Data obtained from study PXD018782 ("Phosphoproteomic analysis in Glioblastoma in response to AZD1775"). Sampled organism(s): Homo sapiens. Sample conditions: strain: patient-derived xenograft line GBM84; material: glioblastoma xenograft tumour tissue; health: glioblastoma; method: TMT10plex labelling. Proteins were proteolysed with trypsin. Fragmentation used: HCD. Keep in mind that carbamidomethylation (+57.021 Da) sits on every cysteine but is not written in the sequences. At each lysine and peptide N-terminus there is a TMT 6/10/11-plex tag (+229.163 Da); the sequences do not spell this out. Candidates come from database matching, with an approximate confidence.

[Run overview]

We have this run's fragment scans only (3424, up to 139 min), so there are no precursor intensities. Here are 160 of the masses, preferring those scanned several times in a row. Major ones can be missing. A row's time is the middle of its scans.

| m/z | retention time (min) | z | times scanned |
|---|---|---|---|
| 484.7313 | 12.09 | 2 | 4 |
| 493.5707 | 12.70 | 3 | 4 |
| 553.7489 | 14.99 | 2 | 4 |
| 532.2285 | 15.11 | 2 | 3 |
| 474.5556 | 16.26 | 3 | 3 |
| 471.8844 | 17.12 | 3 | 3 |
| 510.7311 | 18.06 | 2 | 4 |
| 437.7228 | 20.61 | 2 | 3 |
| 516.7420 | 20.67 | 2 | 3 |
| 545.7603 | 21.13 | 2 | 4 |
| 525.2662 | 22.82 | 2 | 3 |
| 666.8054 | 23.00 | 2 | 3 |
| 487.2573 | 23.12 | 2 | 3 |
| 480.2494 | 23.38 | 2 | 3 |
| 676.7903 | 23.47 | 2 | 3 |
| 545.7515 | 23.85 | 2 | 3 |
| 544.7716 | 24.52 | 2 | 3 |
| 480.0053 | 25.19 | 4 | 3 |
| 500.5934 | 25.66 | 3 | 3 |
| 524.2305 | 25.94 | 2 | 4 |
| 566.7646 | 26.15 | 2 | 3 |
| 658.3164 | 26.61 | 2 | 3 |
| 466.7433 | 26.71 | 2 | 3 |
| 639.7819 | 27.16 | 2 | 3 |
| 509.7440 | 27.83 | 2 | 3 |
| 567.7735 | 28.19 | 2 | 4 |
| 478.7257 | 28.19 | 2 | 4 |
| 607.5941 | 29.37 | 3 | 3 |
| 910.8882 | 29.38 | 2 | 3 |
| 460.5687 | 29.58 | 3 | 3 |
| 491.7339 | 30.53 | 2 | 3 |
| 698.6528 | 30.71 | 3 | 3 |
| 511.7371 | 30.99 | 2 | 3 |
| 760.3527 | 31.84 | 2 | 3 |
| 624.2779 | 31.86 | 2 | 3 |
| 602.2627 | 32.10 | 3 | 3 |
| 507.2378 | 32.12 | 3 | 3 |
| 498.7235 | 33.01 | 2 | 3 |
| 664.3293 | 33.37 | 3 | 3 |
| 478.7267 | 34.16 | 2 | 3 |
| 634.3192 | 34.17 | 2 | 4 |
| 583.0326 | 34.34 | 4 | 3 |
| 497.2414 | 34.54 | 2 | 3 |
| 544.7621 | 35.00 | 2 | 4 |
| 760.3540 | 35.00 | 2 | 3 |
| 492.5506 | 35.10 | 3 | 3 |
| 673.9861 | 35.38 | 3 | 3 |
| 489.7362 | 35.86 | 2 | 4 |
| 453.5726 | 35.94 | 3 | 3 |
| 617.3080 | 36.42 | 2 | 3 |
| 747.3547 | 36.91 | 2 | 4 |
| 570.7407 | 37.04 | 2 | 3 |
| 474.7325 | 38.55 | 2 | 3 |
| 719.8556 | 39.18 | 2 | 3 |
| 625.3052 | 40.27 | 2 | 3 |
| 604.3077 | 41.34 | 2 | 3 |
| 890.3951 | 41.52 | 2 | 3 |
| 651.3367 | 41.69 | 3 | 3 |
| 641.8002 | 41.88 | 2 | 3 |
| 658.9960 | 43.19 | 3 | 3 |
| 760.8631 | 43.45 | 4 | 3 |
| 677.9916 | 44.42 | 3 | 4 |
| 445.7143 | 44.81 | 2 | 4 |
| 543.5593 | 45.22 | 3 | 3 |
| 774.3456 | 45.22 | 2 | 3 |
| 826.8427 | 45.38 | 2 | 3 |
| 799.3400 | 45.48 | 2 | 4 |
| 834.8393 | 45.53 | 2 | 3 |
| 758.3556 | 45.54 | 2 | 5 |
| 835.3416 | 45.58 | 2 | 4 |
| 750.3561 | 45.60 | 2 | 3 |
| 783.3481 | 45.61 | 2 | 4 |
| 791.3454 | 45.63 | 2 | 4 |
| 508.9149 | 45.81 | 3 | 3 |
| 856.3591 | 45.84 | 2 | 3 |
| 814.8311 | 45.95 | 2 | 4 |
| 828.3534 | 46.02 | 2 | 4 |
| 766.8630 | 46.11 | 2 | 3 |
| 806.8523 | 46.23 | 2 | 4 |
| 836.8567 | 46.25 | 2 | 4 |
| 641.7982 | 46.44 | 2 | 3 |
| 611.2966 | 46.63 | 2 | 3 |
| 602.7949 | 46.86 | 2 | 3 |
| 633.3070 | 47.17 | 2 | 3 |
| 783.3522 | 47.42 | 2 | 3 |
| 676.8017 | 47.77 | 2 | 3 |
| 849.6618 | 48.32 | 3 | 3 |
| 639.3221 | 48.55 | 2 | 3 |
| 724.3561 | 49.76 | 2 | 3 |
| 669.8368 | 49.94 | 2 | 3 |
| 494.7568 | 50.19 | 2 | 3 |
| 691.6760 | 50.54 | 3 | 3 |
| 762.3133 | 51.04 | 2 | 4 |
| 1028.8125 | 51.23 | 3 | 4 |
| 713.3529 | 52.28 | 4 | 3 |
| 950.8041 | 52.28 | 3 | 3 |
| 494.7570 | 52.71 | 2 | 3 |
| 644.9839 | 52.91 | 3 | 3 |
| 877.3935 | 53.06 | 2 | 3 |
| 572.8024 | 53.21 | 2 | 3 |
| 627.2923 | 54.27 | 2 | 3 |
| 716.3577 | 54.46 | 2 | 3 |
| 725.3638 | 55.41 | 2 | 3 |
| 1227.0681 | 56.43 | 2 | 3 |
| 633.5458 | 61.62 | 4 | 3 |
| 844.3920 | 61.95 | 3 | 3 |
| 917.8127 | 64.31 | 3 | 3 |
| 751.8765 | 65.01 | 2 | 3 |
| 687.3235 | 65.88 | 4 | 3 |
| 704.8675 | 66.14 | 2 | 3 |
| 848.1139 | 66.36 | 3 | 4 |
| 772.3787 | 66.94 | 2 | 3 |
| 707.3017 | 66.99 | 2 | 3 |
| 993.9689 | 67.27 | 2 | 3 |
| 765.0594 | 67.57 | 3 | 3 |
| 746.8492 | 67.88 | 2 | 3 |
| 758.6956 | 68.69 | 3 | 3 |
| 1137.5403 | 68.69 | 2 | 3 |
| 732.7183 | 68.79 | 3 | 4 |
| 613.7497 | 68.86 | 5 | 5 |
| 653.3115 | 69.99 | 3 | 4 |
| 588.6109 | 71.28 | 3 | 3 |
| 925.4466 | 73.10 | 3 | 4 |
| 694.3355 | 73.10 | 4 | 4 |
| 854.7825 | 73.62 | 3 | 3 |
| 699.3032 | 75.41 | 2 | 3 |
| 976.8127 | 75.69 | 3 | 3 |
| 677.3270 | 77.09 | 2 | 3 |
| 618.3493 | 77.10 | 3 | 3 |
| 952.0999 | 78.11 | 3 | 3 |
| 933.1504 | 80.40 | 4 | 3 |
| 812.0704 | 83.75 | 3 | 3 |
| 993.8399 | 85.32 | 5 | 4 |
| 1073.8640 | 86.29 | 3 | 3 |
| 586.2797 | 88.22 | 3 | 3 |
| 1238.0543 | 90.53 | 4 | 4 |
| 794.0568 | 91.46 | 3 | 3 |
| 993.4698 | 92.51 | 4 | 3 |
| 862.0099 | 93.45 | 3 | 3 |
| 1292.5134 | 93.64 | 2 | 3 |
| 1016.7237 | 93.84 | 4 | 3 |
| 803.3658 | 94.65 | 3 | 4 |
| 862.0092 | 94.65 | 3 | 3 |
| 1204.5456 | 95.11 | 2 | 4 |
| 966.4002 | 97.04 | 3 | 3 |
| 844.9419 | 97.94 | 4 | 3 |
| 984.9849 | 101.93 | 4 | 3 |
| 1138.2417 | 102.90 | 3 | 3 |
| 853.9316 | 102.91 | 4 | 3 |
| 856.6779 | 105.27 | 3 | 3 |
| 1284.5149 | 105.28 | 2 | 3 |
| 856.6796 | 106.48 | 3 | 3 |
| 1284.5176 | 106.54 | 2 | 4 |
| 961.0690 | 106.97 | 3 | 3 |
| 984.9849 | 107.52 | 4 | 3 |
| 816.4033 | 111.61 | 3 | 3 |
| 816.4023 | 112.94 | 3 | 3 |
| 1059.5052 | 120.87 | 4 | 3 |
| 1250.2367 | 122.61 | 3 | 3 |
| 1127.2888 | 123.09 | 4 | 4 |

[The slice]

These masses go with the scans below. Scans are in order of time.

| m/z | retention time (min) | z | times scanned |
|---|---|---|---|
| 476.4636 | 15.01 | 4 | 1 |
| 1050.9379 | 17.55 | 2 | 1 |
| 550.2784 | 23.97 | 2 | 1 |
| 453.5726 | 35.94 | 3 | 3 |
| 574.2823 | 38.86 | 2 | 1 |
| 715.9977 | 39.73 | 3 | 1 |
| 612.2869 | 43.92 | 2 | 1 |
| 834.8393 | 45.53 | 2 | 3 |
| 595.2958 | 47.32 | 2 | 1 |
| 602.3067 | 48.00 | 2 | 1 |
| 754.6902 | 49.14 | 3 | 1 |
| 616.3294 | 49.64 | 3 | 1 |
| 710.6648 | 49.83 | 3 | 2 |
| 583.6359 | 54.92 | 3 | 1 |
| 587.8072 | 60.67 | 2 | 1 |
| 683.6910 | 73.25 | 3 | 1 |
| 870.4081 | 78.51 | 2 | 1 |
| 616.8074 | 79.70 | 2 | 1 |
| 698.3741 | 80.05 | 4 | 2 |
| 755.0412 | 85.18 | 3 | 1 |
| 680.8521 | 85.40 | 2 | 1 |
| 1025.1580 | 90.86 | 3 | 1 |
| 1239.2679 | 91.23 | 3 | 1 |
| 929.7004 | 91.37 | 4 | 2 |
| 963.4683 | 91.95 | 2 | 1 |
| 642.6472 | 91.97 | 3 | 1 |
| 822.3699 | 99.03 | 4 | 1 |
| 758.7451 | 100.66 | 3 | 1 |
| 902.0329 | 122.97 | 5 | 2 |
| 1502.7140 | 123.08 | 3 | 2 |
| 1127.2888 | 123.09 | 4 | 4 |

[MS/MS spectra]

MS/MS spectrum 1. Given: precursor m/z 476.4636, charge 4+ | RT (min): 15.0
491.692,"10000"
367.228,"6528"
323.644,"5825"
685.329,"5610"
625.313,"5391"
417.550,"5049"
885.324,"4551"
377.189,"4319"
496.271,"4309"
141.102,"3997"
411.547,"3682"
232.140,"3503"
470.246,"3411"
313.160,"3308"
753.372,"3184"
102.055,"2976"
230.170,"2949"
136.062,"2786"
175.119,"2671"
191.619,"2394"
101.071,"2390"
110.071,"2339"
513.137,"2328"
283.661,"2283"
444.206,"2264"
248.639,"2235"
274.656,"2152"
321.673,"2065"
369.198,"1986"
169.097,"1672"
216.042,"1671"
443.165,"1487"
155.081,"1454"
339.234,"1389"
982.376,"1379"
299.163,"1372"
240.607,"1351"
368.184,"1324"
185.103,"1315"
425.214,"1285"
Explained peaks: 175.12 is y1+, 232.14 is y2+, 369.20 is y3+, 185.10 is y3++, 470.25 is y4+, 885.32 is y7+, 443.17 is y7++, 982.38 is y8+, 491.69 is y8++, 367.23 is b1+, 496.27 is b2+, 248.64 is b2++, 625.31 is b3+, 313.16 is b3++, 753.37 is b4+, 377.19 is b4++, 368.18 is b4-H2O++, 339.23 is a1+, 141.10 is PA-CO internal, 155.08 is PG internal, 169.10 is PA internal, 513.14 is PGY[+79.9663]D internal, 101.07 is imm(Q), 102.06 is imm(E), 110.07 is imm(H), 216.04 is imm(Y(ph)), 230.17 is intact tag
Match: HEEQPAPGY[+79.9663]DTHGR
Confidence: very strong, 99%
Not ruled out: nothing close

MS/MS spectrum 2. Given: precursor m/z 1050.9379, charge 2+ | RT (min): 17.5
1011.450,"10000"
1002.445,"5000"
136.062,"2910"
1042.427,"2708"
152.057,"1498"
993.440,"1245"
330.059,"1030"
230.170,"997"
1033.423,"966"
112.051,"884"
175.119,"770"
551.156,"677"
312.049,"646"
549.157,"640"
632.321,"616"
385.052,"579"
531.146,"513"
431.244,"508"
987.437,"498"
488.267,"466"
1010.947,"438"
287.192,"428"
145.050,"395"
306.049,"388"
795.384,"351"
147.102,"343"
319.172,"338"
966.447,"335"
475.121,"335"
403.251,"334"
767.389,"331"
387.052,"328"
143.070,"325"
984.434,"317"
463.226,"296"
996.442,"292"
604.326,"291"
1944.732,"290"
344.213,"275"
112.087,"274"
Explained peaks: 175.12 is y1+, 319.17 is y3+, 463.23 is y5+, 287.19 is b1+, 344.21 is b2+, 431.24 is b3+, 488.27 is b4+, 632.32 is b6+, 795.38 is b7+, 966.45 is b10+, 403.25 is a3+, 604.33 is a6+, 767.39 is a7+, 1042.43 is precursor-NH3++, 112.09 is imm(R-NH3), 230.17 is intact tag
Match: GGSGGSYGGGGSGGGY[+79.9663]GGGSGSR
Confidence: moderate, 70%
Not ruled out: GGSGGSYGGGGS[+79.9663]GGGYGGGSGSR [very weak, 20%]
The fragments leave the site open.

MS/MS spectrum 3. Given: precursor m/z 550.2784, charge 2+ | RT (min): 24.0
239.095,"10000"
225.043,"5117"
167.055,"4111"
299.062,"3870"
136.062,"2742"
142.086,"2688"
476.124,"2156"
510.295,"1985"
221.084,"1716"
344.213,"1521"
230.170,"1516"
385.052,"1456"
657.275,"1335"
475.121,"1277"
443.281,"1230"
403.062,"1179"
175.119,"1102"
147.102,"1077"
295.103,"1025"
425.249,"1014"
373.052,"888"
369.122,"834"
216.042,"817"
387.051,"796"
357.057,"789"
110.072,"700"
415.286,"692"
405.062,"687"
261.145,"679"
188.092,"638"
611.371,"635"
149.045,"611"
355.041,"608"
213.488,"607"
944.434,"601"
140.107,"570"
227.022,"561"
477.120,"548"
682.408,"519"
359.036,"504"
Explained peaks: 175.12 is y1+, 657.28 is y5+, 344.21 is b1+, 443.28 is b2+, 611.37 is b4+, 682.41 is b5+, 415.29 is a2+, 216.04 is imm(Y(ph)), 230.17 is intact tag
Match: NVPAAY[+79.9663]R
Confidence: strong, 90%
Not ruled out: nothing close

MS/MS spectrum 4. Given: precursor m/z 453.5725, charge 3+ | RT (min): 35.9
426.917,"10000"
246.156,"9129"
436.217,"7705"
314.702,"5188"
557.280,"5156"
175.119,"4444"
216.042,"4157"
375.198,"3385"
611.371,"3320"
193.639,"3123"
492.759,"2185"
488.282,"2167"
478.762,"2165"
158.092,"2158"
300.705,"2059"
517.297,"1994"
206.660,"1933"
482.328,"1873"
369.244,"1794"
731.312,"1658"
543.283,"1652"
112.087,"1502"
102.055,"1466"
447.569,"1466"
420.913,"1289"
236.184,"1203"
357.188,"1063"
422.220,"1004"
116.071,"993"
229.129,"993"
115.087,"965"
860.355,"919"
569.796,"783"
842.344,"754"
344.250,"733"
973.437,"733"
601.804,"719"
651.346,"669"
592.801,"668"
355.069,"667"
Explained peaks: 175.12 is y1+, 246.16 is y2+, 375.20 is y3+, 488.28 is y4+, 731.31 is y5+, 860.36 is y6+, 973.44 is y7+, 193.64 is b1++, 314.70 is b3++, 436.22 is b4++, 492.76 is b5++, 557.28 is b6++, 592.80 is b7++, 158.09 is y1-NH3+, 229.13 is y2-NH3+, 357.19 is y3-H2O+, 842.34 is y6-H2O+, 482.33 is b2-NH3+, 611.37 is b3-NH3+, 420.91 is precursor-H3PO4+++, 447.57 is precursor-H2O+++, 102.06 is imm(E), 112.09 is imm(R-NH3), 216.04 is imm(Y(ph))
Match: RIEY[+79.9663]IEAR
Confidence: very strong, 99%
Not ruled out: nothing close

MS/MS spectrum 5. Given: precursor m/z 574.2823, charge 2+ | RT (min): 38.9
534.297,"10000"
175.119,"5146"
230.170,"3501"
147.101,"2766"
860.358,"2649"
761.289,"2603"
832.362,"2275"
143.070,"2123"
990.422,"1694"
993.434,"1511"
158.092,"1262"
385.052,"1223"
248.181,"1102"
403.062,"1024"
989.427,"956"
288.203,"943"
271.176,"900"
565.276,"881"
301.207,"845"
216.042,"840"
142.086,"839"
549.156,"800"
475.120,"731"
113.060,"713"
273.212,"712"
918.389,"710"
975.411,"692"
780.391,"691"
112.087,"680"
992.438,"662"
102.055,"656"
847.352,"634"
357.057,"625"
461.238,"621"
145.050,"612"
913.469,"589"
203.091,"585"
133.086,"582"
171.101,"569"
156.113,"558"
Explained peaks: 175.12 is y1+, 288.20 is y2+, 847.35 is y6+, 301.21 is b1+, 461.24 is b2+, 761.29 is b4+, 860.36 is b5+, 158.09 is y1-NH3+, 271.18 is y2-NH3+, 273.21 is a1+, 832.36 is a5+, 565.28 is precursor-H2O++, 112.09 is imm(R-NH3), 216.04 is imm(Y(ph)), 230.17 is intact tag
Match: ACY[+79.9663]GVLR
Confidence: very strong, 99%
Not ruled out: nothing close

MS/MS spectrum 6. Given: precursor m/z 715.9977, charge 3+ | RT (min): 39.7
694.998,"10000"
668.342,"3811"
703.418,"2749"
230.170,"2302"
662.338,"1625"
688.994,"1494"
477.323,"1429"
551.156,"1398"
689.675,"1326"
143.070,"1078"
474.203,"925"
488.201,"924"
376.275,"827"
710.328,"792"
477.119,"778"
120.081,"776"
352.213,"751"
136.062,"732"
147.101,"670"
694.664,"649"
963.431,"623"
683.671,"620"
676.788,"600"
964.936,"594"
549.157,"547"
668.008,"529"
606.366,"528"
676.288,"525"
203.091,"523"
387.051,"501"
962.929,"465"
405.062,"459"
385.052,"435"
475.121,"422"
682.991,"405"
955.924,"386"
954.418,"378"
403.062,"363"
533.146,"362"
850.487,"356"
Explained peaks: 376.28 is y1+, 477.32 is y2+, 606.37 is y3+, 703.42 is y4+, 352.21 is y4++, 850.49 is y5+, 488.20 is b5++, 694.66 is precursor-CH4SO+++, 120.08 is imm(F), 230.17 is intact tag
Match: ACY[+79.9663]RDM[+15.9949]SSFPETK
Confidence: very strong, 98%
Not ruled out: nothing close

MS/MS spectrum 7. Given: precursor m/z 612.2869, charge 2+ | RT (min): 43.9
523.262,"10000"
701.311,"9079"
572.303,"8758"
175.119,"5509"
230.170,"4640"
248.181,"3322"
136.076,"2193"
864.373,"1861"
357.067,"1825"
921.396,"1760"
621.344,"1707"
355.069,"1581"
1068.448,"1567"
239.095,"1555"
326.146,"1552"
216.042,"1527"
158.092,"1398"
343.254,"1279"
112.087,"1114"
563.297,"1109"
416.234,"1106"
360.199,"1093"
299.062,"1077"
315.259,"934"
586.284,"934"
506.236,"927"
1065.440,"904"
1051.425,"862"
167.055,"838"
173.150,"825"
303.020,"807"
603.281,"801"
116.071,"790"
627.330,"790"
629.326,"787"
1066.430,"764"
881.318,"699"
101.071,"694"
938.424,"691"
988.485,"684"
Explained peaks: 175.12 is y1+, 360.20 is y3+, 523.26 is y4+, 881.32 is y6+, 343.25 is b1+, 586.28 is b2+, 701.31 is b3+, 864.37 is b4+, 921.40 is b5+, 158.09 is y1-NH3+, 506.24 is y4-NH3+, 315.26 is a1+, 563.30 is precursor-H3PO4++, 603.28 is precursor-H2O++, 101.07 is imm(Q), 112.09 is imm(R-NH3), 136.08 is imm(Y), 216.04 is imm(Y(ph)), 230.17 is intact tag
Match: LY[+79.9663]DYGQR
Confidence: very strong, 99%
Not ruled out: nothing close

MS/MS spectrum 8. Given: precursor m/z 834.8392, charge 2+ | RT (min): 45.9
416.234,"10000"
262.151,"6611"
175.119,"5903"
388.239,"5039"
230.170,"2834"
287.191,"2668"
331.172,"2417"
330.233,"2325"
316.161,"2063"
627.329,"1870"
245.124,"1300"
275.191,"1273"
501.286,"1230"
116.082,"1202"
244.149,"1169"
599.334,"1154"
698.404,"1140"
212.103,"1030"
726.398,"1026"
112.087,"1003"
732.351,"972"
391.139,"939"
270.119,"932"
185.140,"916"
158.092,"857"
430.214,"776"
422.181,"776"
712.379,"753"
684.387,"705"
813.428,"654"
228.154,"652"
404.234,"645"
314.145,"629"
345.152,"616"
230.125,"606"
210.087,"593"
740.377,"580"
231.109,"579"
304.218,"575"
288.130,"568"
Explained peaks: -
Match: no confident match

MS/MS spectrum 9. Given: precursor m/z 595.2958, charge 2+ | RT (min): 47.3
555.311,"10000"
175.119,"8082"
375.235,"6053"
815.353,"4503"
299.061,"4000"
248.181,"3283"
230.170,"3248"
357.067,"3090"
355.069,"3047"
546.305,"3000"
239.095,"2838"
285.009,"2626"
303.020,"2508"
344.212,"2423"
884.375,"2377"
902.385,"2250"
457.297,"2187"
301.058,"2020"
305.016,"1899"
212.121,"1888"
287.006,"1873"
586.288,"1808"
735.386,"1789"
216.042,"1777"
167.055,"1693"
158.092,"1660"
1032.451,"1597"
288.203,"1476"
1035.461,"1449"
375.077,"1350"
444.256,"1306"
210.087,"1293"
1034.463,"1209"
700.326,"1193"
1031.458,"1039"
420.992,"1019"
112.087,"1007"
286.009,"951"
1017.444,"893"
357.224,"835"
Explained peaks: 175.12 is y1+, 288.20 is y2+, 375.24 is y3+, 344.21 is b1+, 457.30 is b2+, 700.33 is b3+, 815.35 is b4+, 902.39 is b5+, 158.09 is y1-NH3+, 357.22 is y3-H2O+, 884.38 is b5-H2O+, 546.31 is precursor-H3PO4++, 586.29 is precursor-H2O++, 112.09 is imm(R-NH3), 216.04 is imm(Y(ph)), 230.17 is intact tag
Match: NLY[+79.9663]DSIR
Confidence: very strong, 98%
Not ruled out: nothing close

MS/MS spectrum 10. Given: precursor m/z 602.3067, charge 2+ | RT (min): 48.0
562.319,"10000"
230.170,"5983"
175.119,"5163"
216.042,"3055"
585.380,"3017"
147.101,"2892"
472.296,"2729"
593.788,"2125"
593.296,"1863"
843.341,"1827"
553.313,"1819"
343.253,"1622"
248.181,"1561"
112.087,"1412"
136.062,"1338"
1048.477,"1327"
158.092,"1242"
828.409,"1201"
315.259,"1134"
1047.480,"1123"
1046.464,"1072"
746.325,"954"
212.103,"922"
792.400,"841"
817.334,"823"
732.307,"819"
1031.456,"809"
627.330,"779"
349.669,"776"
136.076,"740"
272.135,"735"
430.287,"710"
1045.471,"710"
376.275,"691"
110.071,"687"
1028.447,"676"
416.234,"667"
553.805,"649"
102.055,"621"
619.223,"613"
Explained peaks: 175.12 is y1+, 619.22 is y4+, 732.31 is y5+, 343.25 is b1+, 472.30 is b2+, 585.38 is b3+, 828.41 is b4+, 158.09 is y1-NH3+, 272.14 is y2-NH3+, 843.34 is y6-H2O+, 315.26 is a1+, 553.31 is precursor-H3PO4++, 593.30 is precursor-H2O++, 593.79 is precursor-NH3++, 102.06 is imm(E), 112.09 is imm(R-NH3), 136.08 is imm(Y), 216.04 is imm(Y(ph)), 230.17 is intact tag
Match: LELY[+79.9663]SNR
Confidence: strong, 90%
Not ruled out: nothing close

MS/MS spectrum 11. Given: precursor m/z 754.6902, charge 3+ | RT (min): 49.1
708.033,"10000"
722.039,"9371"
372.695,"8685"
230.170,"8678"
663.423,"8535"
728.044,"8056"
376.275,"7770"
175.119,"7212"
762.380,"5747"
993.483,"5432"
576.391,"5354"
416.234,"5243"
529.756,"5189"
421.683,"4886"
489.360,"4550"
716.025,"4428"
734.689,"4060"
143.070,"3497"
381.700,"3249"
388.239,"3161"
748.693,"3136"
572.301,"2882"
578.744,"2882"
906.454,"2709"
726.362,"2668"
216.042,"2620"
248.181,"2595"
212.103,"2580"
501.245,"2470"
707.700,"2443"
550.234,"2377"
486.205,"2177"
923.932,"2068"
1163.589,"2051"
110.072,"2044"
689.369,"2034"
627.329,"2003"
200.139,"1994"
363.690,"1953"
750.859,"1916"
Explained peaks: 376.28 is y1+, 489.36 is y2+, 576.39 is y3+, 663.42 is y4+, 906.45 is y5+, 993.48 is y6+, 1163.59 is y8+, 421.68 is b5++, 486.21 is b6++, 550.23 is b7++, 578.74 is b8++, 372.70 is b5-H3PO4++, 501.25 is b7-H3PO4++, 529.76 is b8-H3PO4++, 216.04 is imm(Y(ph)), 230.17 is intact tag
Match: RSSS[+79.9663]DEQGLSY[+79.9663]SSLK
Confidence: weak, 50%
Not ruled out: RSS[+79.9663]SDEQGLSY[+79.9663]SSLK [very weak, 25%]; RS[+79.9663]SSDEQGLSY[+79.9663]SSLK [very weak, 20%]
The fragments leave the site open.

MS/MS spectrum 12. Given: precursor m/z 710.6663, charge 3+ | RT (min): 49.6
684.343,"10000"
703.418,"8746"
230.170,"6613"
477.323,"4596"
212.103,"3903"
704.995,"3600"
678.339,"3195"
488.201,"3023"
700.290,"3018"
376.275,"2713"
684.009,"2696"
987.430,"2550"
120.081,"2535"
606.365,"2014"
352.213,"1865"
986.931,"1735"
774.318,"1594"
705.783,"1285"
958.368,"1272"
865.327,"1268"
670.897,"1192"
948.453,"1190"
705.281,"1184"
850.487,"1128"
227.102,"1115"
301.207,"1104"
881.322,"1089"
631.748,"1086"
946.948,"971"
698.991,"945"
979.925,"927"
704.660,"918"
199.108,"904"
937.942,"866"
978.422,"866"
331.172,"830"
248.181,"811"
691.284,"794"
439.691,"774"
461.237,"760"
Against scan 6, this peptide measures about 15.99 Da lighter. Recurring here: that scan's b5++, y1+, y2+, y3+, y4+, y4++ and y5+.
Explained peaks: 376.28 is y1+, 477.32 is y2+, 606.37 is y3+, 703.42 is y4+, 352.21 is y4++, 850.49 is y5+, 301.21 is b1+, 461.24 is b2+, 488.20 is b5++, 958.37 is b5-NH3+, 631.75 is b8-H2O++, 705.28 is b9-H2O++, 704.66 is precursor-H2O+++, 705.00 is precursor-NH3+++, 199.11 is PE-CO internal, 227.10 is PE internal, 120.08 is imm(F), 230.17 is intact tag, 705.78 is b9-H2O++ isotope
Match: ACY[+79.9663]RDMSSFPETK
Confidence: very strong, 99%
Not ruled out: nothing close

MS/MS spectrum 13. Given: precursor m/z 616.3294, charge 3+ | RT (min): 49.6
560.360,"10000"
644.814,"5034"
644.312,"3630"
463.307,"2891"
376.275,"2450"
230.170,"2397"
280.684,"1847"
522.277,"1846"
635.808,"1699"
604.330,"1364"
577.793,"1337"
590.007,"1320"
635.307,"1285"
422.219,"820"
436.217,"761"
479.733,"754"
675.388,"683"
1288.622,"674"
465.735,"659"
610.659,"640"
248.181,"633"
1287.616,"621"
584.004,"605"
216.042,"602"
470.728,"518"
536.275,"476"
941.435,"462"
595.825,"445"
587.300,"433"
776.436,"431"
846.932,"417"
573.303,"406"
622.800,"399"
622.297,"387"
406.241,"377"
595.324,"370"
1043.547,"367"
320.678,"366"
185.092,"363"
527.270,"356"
Explained peaks: 376.28 is y1+, 463.31 is y2+, 560.36 is y3+, 280.68 is y3++, 675.39 is y4+, 776.44 is y5+, 436.22 is b4++, 479.73 is b5++, 536.28 is b6++, 1287.62 is b8+, 644.31 is b8++, 941.44 is b5-NH3+, 470.73 is b5-H2O++, 527.27 is b6-H2O++, 577.79 is b7-H2O++, 635.31 is b8-H2O++, 610.66 is precursor-NH3+++, 185.09 is PS internal, 216.04 is imm(Y(ph)), 230.17 is intact tag, 635.81 is b8-H2O++ isotope, 644.81 is b8++ isotope, 1288.62 is b8+ isotope
Match: IRY[+79.9663]ESLTDPSK
Confidence: very strong, 99%
Not ruled out: nothing close

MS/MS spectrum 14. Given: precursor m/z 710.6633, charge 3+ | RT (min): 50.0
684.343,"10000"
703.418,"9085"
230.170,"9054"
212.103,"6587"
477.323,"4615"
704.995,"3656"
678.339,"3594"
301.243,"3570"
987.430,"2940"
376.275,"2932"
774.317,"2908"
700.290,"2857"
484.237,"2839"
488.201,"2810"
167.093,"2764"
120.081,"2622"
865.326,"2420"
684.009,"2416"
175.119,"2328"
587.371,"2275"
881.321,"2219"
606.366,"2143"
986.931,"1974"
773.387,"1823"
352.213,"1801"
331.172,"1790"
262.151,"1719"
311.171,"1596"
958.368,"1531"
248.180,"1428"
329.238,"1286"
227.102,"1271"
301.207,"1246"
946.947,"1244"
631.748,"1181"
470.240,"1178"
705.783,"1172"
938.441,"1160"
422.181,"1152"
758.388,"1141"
Same precursor as scan 12 and at about the same time. The peaks in common include scan 12's b1+, b5++, y1+, y2+, y3+, y4+ and y4++.
Explained peaks: 376.28 is y1+, 477.32 is y2+, 606.37 is y3+, 703.42 is y4+, 352.21 is y4++, 301.21 is b1+, 488.20 is b5++, 958.37 is b5-NH3+, 631.75 is b8-H2O++, 705.00 is precursor-NH3+++, 120.08 is imm(F), 230.17 is intact tag
Match: ACY[+79.9663]RDMSSFPETK
Confidence: very strong, 99%
Not ruled out: nothing close

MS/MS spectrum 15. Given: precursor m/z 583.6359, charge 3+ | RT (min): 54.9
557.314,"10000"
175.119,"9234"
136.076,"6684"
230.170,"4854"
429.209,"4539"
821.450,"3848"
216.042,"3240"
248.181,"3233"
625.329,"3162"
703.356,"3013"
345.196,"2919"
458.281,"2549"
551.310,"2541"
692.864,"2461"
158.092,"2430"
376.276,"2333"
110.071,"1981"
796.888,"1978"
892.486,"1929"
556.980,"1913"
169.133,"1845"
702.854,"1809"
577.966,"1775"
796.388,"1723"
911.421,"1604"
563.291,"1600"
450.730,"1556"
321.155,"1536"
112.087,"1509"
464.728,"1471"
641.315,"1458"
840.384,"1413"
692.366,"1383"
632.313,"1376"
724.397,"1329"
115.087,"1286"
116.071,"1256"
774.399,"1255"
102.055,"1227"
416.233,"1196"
Explained peaks: 175.12 is y1+, 625.33 is y5+, 724.40 is y6+, 821.45 is y7+, 892.49 is y8+, 702.85 is y11++, 345.20 is b1+, 458.28 is b2+, 429.21 is b4++, 464.73 is b5++, 158.09 is y1-NH3+, 321.16 is y2-NH3+, 840.38 is b4-NH3+, 911.42 is b5-NH3+, 112.09 is imm(R-NH3), 136.08 is imm(Y), 216.04 is imm(Y(ph)), 230.17 is intact tag, 703.36 is y11++ isotope
Match: DLY[+79.9663]RAPVSSLYR
Confidence: very strong, 99%
Not ruled out: nothing close

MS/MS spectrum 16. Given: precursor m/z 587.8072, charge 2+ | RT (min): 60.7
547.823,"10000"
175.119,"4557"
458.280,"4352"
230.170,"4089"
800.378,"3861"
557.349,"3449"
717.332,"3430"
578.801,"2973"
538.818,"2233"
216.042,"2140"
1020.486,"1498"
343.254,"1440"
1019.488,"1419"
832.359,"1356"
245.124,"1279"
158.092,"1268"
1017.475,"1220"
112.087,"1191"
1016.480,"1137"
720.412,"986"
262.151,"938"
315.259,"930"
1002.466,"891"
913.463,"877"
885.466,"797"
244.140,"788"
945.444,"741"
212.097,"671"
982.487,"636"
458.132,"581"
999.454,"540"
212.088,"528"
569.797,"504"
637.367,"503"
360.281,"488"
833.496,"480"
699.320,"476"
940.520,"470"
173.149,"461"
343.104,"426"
Explained peaks: 175.12 is y1+, 262.15 is y2+, 717.33 is y5+, 832.36 is y6+, 343.25 is b1+, 458.28 is b2+, 557.35 is b3+, 800.38 is b4+, 913.46 is b5+, 158.09 is y1-NH3+, 244.14 is y2-H2O+, 245.12 is y2-NH3+, 699.32 is y5-H2O+, 982.49 is b6-H2O+, 315.26 is a1+, 885.47 is a5+, 538.82 is precursor-H3PO4++, 578.80 is precursor-H2O++, 343.10 is VY[+79.9663] internal, 458.13 is DVY[+79.9663] internal, 112.09 is imm(R-NH3), 216.04 is imm(Y(ph)), 230.17 is intact tag
Match: LDVY[+79.9663]ISR
Confidence: very strong, 99%
Not ruled out: nothing close

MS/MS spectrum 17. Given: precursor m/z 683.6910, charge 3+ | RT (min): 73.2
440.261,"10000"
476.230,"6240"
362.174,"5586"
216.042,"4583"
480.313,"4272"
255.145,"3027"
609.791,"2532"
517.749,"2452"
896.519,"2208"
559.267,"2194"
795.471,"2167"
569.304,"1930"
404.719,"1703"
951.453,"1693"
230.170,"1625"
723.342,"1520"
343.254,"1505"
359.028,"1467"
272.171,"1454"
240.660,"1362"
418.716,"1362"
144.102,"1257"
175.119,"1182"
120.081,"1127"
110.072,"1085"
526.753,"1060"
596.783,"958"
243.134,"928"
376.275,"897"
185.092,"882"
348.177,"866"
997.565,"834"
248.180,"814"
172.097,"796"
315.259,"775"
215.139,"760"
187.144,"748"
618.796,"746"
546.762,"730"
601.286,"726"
Explained peaks: 175.12 is y1+, 272.17 is y2+, 440.26 is y4+, 569.30 is y5+, 795.47 is y7+, 896.52 is y8+, 997.57 is y9+, 343.25 is b1+, 480.31 is b2+, 240.66 is b2++, 723.34 is b3+, 362.17 is b3++, 418.72 is b4++, 951.45 is b5+, 476.23 is b5++, 526.75 is b6++, 255.15 is y2-NH3+, 517.75 is b6-H2O++, 618.80 is b8-H2O++, 315.26 is a1+, 187.14 is TL-CO internal, 215.14 is TL internal, 243.13 is IE internal, 110.07 is imm(H), 216.04 is imm(Y(ph)), 230.17 is intact tag
Match: IHY[+79.9663]LDTTTLIEPAPR
Confidence: very strong, 99%
Not ruled out: nothing close

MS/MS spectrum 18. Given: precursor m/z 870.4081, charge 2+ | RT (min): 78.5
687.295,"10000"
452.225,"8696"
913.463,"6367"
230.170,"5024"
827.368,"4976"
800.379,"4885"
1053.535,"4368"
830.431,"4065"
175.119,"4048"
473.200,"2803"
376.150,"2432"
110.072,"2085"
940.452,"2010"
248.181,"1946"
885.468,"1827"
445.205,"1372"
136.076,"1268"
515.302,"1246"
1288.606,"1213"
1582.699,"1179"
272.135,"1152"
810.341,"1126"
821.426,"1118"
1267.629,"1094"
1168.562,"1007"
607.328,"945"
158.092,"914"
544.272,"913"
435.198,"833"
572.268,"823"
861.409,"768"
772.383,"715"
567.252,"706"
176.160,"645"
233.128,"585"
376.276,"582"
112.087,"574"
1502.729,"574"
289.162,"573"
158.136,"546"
Explained peaks: 175.12 is y1+, 289.16 is y2+, 452.23 is y3+, 567.25 is y4+, 827.37 is y6+, 940.45 is y7+, 1053.54 is y8+, 1168.56 is y9+, 1267.63 is y10+, 473.20 is b1+, 572.27 is b2+, 687.30 is b3+, 800.38 is b4+, 913.46 is b5+, 1288.61 is b8+, 158.09 is y1-NH3+, 272.14 is y2-NH3+, 435.20 is y3-NH3+, 810.34 is y6-NH3+, 445.21 is a1+, 544.27 is a2+, 772.38 is a4+, 885.47 is a5+, 821.43 is precursor-H3PO4++, 861.41 is precursor-H2O++, 376.15 is PYD internal, 112.09 is imm(R-NH3), 136.08 is imm(Y), 230.17 is intact tag
Match: Y[+79.9663]VDILPYDYNR
Confidence: strong, 90%
Not ruled out: nothing close

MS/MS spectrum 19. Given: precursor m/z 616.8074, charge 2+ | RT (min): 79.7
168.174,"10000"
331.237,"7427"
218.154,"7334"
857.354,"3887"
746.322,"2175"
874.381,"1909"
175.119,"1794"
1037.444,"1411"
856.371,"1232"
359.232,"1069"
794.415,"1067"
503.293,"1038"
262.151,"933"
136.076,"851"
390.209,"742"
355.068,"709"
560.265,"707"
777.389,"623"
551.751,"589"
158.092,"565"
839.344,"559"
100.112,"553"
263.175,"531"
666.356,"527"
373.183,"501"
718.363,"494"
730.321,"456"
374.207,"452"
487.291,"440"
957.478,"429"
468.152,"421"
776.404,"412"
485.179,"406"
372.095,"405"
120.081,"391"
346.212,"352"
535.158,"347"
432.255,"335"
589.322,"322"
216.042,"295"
Explained peaks: -
Match: no peptide assigned

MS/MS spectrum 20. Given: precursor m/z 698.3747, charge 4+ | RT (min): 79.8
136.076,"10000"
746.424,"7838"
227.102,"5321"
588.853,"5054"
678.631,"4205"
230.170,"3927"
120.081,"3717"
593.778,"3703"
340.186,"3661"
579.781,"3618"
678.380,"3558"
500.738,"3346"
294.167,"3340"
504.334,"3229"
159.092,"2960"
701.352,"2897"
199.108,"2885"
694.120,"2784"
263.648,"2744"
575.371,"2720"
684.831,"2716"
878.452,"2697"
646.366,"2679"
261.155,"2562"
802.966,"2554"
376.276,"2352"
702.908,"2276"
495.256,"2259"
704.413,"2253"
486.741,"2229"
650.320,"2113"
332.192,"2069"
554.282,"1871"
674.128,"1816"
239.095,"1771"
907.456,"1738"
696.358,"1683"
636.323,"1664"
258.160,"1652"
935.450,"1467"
Explained peaks: 376.28 is y1+, 504.33 is y3+, 575.37 is y4+, 704.41 is y5+, 588.85 is y7++, 646.37 is y8++, 702.91 is y9++, 746.42 is y10++, 802.97 is y11++, 258.16 is b2++, 500.74 is b5++, 593.78 is b6++, 650.32 is b7++, 696.36 is b12+++, 684.83 is b8-H2O++, 694.12 is precursor-NH3++++, 136.08 is imm(Y), 159.09 is imm(W), 230.17 is intact tag
Match: ERLY[+79.9663]EWISIDKDEAGAK
Confidence: very strong, 99%
Not ruled out: nothing close

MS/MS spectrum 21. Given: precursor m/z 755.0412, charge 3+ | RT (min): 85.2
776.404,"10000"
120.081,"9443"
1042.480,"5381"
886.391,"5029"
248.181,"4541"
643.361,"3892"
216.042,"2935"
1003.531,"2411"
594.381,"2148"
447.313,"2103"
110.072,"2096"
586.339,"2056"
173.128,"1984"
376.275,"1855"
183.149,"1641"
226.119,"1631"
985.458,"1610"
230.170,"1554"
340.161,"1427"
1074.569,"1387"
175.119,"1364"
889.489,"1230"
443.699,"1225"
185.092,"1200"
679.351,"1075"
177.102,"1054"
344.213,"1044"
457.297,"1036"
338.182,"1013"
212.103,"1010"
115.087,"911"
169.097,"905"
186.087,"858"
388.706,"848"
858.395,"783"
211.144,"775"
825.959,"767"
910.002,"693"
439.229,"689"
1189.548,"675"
Explained peaks: 175.12 is y1+, 338.18 is y2+, 679.35 is y5+, 776.40 is y6+, 388.71 is y6++, 889.49 is y7+, 1003.53 is y8+, 1074.57 is y9+, 344.21 is b1+, 457.30 is b2+, 586.34 is b3+, 643.36 is b4+, 886.39 is b5+, 985.46 is b6+, 1042.48 is b7+, 1189.55 is b8+, 858.40 is a5+, 183.15 is LP-CO internal, 186.09 is AN internal, 211.14 is LP internal, 212.10 is PN internal, 340.16 is PNQ internal, 439.23 is NLPN internal, 120.08 is imm(F), 216.04 is imm(Y(ph)), 230.17 is intact tag
Match: NLEGY[+79.9663]VGFANLPNQVYR
Confidence: very strong, 99%
Not ruled out: nothing close

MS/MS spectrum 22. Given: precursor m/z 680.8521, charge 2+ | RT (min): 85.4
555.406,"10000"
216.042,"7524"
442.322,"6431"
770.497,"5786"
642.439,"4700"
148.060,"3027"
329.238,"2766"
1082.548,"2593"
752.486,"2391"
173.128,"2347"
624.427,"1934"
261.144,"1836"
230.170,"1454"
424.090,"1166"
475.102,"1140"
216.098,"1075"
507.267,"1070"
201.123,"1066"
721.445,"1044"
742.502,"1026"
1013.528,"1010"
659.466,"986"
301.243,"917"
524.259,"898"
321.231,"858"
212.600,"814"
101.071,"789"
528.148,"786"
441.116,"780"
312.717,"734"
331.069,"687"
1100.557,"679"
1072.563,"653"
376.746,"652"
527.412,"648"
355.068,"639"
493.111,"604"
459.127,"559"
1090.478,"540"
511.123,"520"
Explained peaks: 148.06 is y1+, 261.14 is y2+, 329.24 is b1+, 442.32 is b2+, 555.41 is b3+, 642.44 is b4+, 770.50 is b5+, 1013.53 is b6+, 1100.56 is b7+, 624.43 is b4-H2O+, 752.49 is b5-H2O+, 1082.55 is b7-H2O+, 301.24 is a1+, 527.41 is a3+, 742.50 is a5+, 1072.56 is a7+, 173.13 is LS-CO internal, 201.12 is LS internal, 216.10 is SQ internal, 331.07 is Y[+79.9663]S internal, 441.12 is SQY[+79.9663]-H2O internal, 459.13 is SQY[+79.9663] internal, 101.07 is imm(Q), 216.04 is imm(Y(ph)), 230.17 is intact tag
Match: VLLSQY[+79.9663]SLE
Confidence: very strong, 99%
Not ruled out: nothing close

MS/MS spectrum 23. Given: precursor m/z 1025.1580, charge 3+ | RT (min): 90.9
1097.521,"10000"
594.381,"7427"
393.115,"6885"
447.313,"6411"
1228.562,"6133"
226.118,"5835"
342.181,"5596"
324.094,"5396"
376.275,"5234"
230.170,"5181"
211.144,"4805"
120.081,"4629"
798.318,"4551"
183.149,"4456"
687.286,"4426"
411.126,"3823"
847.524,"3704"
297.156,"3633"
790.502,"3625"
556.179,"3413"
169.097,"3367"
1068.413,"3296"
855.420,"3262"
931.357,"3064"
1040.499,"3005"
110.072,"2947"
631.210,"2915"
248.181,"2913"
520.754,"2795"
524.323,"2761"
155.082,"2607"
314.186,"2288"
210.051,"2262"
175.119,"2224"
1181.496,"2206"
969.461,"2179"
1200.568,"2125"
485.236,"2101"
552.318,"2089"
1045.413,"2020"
Explained peaks: 175.12 is y1+, 687.29 is y5+, 931.36 is y7+, 1068.41 is y8+, 1181.50 is y9+, 855.42 is b5+, 969.46 is b6+, 1040.50 is b7+, 1097.52 is b8+, 1228.56 is b9+, 798.32 is y6-H2O+, 1200.57 is a9+, 342.18 is PPF internal, 552.32 is PPFPI internal, 110.07 is imm(H), 120.08 is imm(F), 230.17 is intact tag
Match: FNSYNNAGMPPFPIIIHDEPTY[+79.9663]AR
Confidence: strong, 90%
Not ruled out: nothing close

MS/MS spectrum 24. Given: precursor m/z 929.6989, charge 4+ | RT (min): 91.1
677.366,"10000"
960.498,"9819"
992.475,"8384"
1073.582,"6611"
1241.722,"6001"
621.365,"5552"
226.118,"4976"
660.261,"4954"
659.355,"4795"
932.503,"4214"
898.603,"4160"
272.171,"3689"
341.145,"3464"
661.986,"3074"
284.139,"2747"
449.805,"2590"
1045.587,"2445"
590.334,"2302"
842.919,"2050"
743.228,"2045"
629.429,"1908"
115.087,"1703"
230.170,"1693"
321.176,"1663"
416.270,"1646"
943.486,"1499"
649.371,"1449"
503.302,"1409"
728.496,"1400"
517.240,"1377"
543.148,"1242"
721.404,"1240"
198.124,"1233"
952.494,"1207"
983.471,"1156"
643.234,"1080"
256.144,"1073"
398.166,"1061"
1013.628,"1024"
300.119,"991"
Explained peaks: 272.17 is y2+, 629.43 is y3+, 728.50 is y4+, 898.60 is y6+, 449.81 is y6++, 1013.63 is y7+, 1241.72 is y9+, 621.37 is y9++, 721.40 is y11++, 842.92 is y12++, 992.48 is y15++, 661.99 is y15+++, 416.27 is b2+, 503.30 is b3+, 590.33 is b4+, 677.37 is b5+, 960.50 is b7+, 1073.58 is b8+, 983.47 is y15-H2O++, 659.36 is b5-H2O+, 649.37 is a5+, 932.50 is a7+, 1045.59 is a8+, 198.12 is PQ-CO internal, 226.12 is PQ internal, 256.14 is PW-CO internal, 284.14 is PW internal, 300.12 is DPS internal, 341.15 is PQD internal, 398.17 is PQDG internal, 543.15 is PSDY[+79.9663] internal, 660.26 is PQDGFD internal, 743.23 is PSDY[+79.9663]AE internal, 230.17 is intact tag
Match: SVSSSPWLPQDGFDPSDY[+79.9663]AEPMDAVVKPR
Confidence: strong, 95%
Not ruled out: nothing close

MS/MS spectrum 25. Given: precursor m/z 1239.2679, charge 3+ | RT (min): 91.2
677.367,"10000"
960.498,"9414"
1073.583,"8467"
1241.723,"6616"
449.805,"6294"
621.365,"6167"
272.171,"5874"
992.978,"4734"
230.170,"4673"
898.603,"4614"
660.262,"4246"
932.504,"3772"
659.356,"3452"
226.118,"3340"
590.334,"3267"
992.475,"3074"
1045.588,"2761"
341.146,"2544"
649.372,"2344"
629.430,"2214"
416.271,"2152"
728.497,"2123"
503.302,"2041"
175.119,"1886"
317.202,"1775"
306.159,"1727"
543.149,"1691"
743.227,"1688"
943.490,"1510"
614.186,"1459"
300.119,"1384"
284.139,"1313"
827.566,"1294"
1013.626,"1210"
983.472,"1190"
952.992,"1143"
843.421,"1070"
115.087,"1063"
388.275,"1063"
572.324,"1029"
The same neutral mass as scan 24, at another charge and at about the same time. A modification may sit on another residue here, which would move the fragments between the two sites. The peaks in common include that scan's y3+, y4+, y6+, y6++, y7+, y9+, y9++ and y15++.
Explained peaks: 175.12 is y1+, 272.17 is y2+, 629.43 is y3+, 728.50 is y4+, 827.57 is y5+, 898.60 is y6+, 449.81 is y6++, 1013.63 is y7+, 1241.72 is y9+, 621.37 is y9++, 992.48 is y15++, 317.20 is b1+, 416.27 is b2+, 503.30 is b3+, 590.33 is b4+, 677.37 is b5+, 960.50 is b7+, 1073.58 is b8+, 943.49 is y15-H3PO4++, 983.47 is y15-H2O++, 572.32 is b4-H2O+, 659.36 is b5-H2O+, 388.28 is a2+, 649.37 is a5+, 932.50 is a7+, 1045.59 is a8+, 226.12 is PQ internal, 284.14 is PW internal, 341.15 is PQD internal, 543.15 is PS[+79.9663]DY internal, 614.19 is PS[+79.9663]DYA internal, 660.26 is PQDGFD internal, 743.23 is PS[+79.9663]DYAE internal, 230.17 is intact tag, 992.98 is y15++ isotope
Match: SVSSSPWLPQDGFDPS[+79.9663]DYAEPMDAVVKPR
Confidence: moderate, 80%
Not ruled out: SVSSSPWLPQDGFDPSDY[+79.9663]AEPMDAVVKPR [very weak, 20%]
The fragments leave the site open.

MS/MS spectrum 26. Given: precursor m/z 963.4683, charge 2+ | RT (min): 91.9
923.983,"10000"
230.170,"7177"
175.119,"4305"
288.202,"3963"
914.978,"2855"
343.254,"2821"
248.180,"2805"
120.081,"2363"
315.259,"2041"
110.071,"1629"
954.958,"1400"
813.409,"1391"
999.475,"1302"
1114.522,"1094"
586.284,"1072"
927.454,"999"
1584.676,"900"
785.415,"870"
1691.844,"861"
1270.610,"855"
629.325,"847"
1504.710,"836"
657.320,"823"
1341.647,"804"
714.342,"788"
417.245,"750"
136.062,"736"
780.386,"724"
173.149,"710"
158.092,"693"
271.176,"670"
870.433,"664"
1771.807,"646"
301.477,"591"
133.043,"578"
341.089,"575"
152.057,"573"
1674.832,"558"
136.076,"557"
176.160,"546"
Explained peaks: 175.12 is y1+, 288.20 is y2+, 417.25 is y3+, 780.39 is y6+, 927.45 is y7+, 343.25 is b1+, 586.28 is b2+, 657.32 is b3+, 714.34 is b4+, 813.41 is b5+, 870.43 is b6+, 999.48 is b7+, 158.09 is y1-NH3+, 271.18 is y2-NH3+, 315.26 is a1+, 629.33 is a3+, 785.42 is a5+, 954.96 is precursor-NH3++, 120.08 is imm(F), 136.08 is imm(Y), 230.17 is intact tag
Match: IY[+79.9663]AGVGEFSFEEIR
Confidence: very strong, 99%
Not ruled out: nothing close

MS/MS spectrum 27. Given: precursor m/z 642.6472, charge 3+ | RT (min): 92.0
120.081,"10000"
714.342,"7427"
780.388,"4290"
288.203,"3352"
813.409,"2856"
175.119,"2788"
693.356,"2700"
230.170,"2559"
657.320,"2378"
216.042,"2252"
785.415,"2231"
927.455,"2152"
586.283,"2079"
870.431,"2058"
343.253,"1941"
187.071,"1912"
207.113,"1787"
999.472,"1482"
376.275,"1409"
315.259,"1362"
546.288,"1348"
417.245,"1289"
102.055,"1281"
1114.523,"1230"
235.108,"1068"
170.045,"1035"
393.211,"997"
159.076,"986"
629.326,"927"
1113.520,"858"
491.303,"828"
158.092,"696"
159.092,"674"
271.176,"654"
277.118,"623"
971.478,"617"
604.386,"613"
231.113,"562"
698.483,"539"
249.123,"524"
The same neutral mass as scan 26, at another charge and at about the same time. The peaks in common include scan 26's b5+, b6+, b7+, y1+, y2+, y3+, y6+ and y7+.
Explained peaks: 175.12 is y1+, 288.20 is y2+, 417.25 is y3+, 546.29 is y4+, 693.36 is y5+, 780.39 is y6+, 927.46 is y7+, 1113.52 is y9+, 343.25 is b1+, 586.28 is b2+, 657.32 is b3+, 714.34 is b4+, 813.41 is b5+, 870.43 is b6+, 999.47 is b7+, 158.09 is y1-NH3+, 271.18 is y2-NH3+, 315.26 is a1+, 629.33 is a3+, 785.42 is a5+, 971.48 is a7+, 159.08 is GE-CO internal, 187.07 is GE internal, 207.11 is FS-CO internal, 235.11 is FS internal, 249.12 is EF-CO internal, 277.12 is EF internal, 102.06 is imm(E), 120.08 is imm(F), 216.04 is imm(Y(ph)), 230.17 is intact tag
Match: IY[+79.9663]AGVGEFSFEEIR
Confidence: very strong, 99%
Not ruled out: nothing close

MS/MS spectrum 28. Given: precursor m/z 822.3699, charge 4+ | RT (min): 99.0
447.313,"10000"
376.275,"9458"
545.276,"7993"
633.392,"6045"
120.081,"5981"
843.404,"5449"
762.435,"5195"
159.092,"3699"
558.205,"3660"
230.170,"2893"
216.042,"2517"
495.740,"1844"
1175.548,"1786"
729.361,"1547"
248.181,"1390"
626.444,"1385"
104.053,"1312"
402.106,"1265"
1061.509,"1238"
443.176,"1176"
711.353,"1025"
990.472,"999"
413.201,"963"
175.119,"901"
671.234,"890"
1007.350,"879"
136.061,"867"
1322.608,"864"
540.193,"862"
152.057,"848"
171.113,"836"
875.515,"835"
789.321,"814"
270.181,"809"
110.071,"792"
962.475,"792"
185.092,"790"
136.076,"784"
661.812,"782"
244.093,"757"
Explained peaks: 376.28 is y1+, 447.31 is y2+, 633.39 is y3+, 762.44 is y4+, 875.52 is y5+, 545.28 is b3+, 729.36 is b5+, 843.40 is b6+, 990.47 is b7+, 1061.51 is b8+, 1175.55 is b9+, 711.35 is b5-H2O+, 962.48 is a7+, 185.09 is PS internal, 402.11 is SAY[+79.9663] internal, 443.18 is PSEE internal, 558.21 is PSEED internal, 104.05 is imm(M), 120.08 is imm(F), 136.08 is imm(Y), 159.09 is imm(W), 216.04 is imm(Y(ph)), 230.17 is intact tag
Match: EADPSNFANFSAY[+79.9663]PSEEDMIEWAK
Confidence: moderate, 75%
Not ruled out: EADPSNFANFSAYPS[+79.9663]EEDMIEWAK [very weak, 10%]; EADPSNFANFS[+79.9663]AYPSEEDMIEWAK [very weak, 10%]
The fragments leave the site open.

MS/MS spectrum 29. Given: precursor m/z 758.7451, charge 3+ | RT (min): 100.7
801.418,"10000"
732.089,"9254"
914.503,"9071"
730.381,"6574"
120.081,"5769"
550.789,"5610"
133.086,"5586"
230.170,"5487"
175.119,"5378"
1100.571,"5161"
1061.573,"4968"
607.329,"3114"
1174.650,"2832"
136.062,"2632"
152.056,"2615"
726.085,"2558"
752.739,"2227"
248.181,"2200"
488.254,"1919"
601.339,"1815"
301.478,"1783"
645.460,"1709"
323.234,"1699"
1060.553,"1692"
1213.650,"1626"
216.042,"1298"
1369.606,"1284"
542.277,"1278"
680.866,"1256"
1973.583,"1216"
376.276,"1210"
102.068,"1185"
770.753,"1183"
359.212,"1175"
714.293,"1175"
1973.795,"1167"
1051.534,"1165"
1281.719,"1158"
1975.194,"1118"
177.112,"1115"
Explained peaks: 175.12 is y1+, 645.46 is y3+, 323.23 is y3++, 1100.57 is y6+, 550.79 is y6++, 1213.65 is y7+, 607.33 is y7++, 680.87 is y8++, 359.21 is b1+, 488.25 is b2+, 601.34 is b3+, 730.38 is b4+, 801.42 is b5+, 914.50 is b6+, 1061.57 is b7+, 1174.65 is b8+, 542.28 is y6-NH3++, 726.09 is precursor-H3PO4+++, 752.74 is precursor-H2O+++, 120.08 is imm(F), 216.04 is imm(Y(ph)), 230.17 is intact tag
Match: EELEALFLPY[+79.9663]DLKR
Confidence: very strong, 99%
Not ruled out: nothing close

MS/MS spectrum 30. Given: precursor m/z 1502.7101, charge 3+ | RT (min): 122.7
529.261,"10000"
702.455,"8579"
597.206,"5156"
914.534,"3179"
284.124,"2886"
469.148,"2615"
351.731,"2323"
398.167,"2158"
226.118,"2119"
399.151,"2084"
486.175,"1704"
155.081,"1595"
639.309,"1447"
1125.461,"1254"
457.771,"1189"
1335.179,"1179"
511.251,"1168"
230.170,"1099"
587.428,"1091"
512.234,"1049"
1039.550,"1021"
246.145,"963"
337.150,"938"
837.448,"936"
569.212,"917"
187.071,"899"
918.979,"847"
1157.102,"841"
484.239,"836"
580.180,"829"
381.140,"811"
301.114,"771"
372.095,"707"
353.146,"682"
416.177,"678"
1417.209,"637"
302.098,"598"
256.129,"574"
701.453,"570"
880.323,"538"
Explained peaks: 246.15 is y2+, 529.26 is y5+, 1125.46 is y9+, 587.43 is b1+, 702.46 is b2+, 351.73 is b2++, 914.53 is b4+, 457.77 is b4++, 837.45 is b10++, 918.98 is b11++, 1039.55 is b13++, 1335.18 is b18++, 511.25 is y5-H2O+, 512.23 is y5-NH3+, 639.31 is y6-H2O+, 155.08 is PG internal, 187.07 is GE internal, 226.12 is PQ internal, 284.12 is PGE internal, 301.11 is GEN internal, 372.10 is QY[+79.9663] internal, 398.17 is PGEN internal, 469.15 is PQY[+79.9663] internal, 597.21 is PQY[+79.9663]Q internal, 230.17 is intact tag
Match: KDPDERPTFEYIQSFLEDYFTATEPQY[+79.9663]QPGENL
Confidence: strong, 85%
Not ruled out: nothing close

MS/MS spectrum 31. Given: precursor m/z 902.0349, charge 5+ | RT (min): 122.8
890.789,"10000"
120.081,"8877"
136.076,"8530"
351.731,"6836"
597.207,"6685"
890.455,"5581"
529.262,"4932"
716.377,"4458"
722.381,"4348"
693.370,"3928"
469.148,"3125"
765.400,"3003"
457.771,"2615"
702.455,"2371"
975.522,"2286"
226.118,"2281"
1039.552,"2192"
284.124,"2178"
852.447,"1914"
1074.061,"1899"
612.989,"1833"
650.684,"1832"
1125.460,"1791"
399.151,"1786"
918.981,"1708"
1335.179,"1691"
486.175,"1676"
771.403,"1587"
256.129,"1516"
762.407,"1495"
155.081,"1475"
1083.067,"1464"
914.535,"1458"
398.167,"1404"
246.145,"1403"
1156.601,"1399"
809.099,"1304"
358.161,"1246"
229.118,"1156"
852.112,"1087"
Same neutral mass as scan 30, in a different charge state and at about the same time. Shared peaks include that scan's b4+, b4++, b11++, b13++, b18++, y2+, y5+ and y9+.
Explained peaks: 246.15 is y2+, 529.26 is y5+, 1125.46 is y9+, 702.46 is b2+, 351.73 is b2++, 914.54 is b4+, 457.77 is b4++, 918.98 is b11++, 612.99 is b11+++, 975.52 is b12++, 650.68 is b12+++, 1039.55 is b13++, 693.37 is b13+++, 1083.07 is b14++, 722.38 is b14+++, 1156.60 is b15++, 771.40 is b15+++, 809.10 is b16+++, 852.11 is b17+++, 1335.18 is b18++, 890.46 is b18+++, 229.12 is y2-NH3+, 358.16 is y3-NH3+, 1074.06 is b14-H2O++, 155.08 is PG internal, 226.12 is PQ internal, 284.12 is PGE internal, 398.17 is PGEN internal, 469.15 is PQY[+79.9663] internal, 597.21 is PQY[+79.9663]Q internal, 120.08 is imm(F), 136.08 is imm(Y), 852.45 is b17+++ isotope, 890.79 is b18+++ isotope
Match: KDPDERPTFEYIQSFLEDYFTATEPQY[+79.9663]QPGENL
Confidence: strong, 85%
Not ruled out: nothing close

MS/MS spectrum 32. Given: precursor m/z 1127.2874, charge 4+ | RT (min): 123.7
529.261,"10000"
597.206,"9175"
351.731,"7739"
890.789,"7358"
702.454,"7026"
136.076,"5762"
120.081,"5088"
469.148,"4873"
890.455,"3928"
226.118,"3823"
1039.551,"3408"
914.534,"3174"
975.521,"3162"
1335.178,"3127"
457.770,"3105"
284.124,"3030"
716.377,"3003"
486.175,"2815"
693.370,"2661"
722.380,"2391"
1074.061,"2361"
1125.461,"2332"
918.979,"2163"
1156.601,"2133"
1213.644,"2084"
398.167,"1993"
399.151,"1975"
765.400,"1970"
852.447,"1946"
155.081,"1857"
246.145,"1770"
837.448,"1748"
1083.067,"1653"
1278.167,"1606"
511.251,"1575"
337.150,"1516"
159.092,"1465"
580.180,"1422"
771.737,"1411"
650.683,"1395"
The same neutral mass as scan 30, at another charge. The peaks in common include scan 30's b4++, b10++, b11++, b13++, b18++, y2+, y5+ and y9+.
Explained peaks: 246.15 is y2+, 529.26 is y5+, 1125.46 is y9+, 702.45 is b2+, 351.73 is b2++, 914.53 is b4+, 457.77 is b4++, 837.45 is b10++, 918.98 is b11++, 975.52 is b12++, 650.68 is b12+++, 1039.55 is b13++, 693.37 is b13+++, 1083.07 is b14++, 722.38 is b14+++, 1156.60 is b15++, 1335.18 is b18++, 890.46 is b18+++, 511.25 is y5-H2O+, 1074.06 is b14-H2O++, 155.08 is PG internal, 226.12 is PQ internal, 284.12 is PGE internal, 398.17 is PGEN internal, 469.15 is PQY[+79.9663] internal, 597.21 is PQY[+79.9663]Q internal, 120.08 is imm(F), 136.08 is imm(Y), 890.79 is b18+++ isotope
Match: KDPDERPTFEYIQSFLEDYFTATEPQY[+79.9663]QPGENL
Confidence: strong, 85%
Not ruled out: nothing close

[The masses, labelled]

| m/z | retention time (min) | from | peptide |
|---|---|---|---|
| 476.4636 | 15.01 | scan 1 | HEEQPAPGY[+79.9663]DTHGR |
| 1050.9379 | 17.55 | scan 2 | GGSGGSYGGGGSGGGY[+79.9663]GGGSGSR (site uncertain) |
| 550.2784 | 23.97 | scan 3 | NVPAAY[+79.9663]R |
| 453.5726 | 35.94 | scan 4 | RIEY[+79.9663]IEAR |
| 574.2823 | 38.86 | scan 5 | ACY[+79.9663]GVLR |
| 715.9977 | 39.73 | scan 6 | ACY[+79.9663]RDM[+15.9949]SSFPETK |
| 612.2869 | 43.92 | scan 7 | LY[+79.9663]DYGQR |
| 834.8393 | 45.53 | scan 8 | no label |
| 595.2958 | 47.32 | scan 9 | NLY[+79.9663]DSIR |
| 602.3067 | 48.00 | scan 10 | LELY[+79.9663]SNR |
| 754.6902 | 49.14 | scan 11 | RSSS[+79.9663]DEQGLSY[+79.9663]SSLK (site uncertain) |
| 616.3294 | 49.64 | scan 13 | IRY[+79.9663]ESLTDPSK |
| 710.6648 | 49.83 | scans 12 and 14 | ACY[+79.9663]RDMSSFPETK |
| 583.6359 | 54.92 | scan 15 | DLY[+79.9663]RAPVSSLYR |
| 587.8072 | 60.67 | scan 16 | LDVY[+79.9663]ISR |
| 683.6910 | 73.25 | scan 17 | IHY[+79.9663]LDTTTLIEPAPR |
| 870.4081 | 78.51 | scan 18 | Y[+79.9663]VDILPYDYNR |
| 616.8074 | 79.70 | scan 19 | no label |
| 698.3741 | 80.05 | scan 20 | ERLY[+79.9663]EWISIDKDEAGAK |
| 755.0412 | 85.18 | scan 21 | NLEGY[+79.9663]VGFANLPNQVYR |
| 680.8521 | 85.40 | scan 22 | VLLSQY[+79.9663]SLE |
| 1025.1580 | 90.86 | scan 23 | FNSYNNAGMPPFPIIIHDEPTY[+79.9663]AR |
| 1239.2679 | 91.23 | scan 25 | SVSSSPWLPQDGFDPS[+79.9663]DYAEPMDAVVKPR (site uncertain) |
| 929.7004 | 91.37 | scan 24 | SVSSSPWLPQDGFDPSDY[+79.9663]AEPMDAVVKPR |
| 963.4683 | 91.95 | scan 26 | IY[+79.9663]AGVGEFSFEEIR |
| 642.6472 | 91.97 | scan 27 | IY[+79.9663]AGVGEFSFEEIR |
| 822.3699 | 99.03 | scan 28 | EADPSNFANFSAY[+79.9663]PSEEDMIEWAK (site uncertain) |
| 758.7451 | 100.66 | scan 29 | EELEALFLPY[+79.9663]DLKR |
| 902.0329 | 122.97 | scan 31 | KDPDERPTFEYIQSFLEDYFTATEPQY[+79.9663]QPGENL |
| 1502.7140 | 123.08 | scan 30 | KDPDERPTFEYIQSFLEDYFTATEPQY[+79.9663]QPGENL |
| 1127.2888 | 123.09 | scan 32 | KDPDERPTFEYIQSFLEDYFTATEPQY[+79.9663]QPGENL |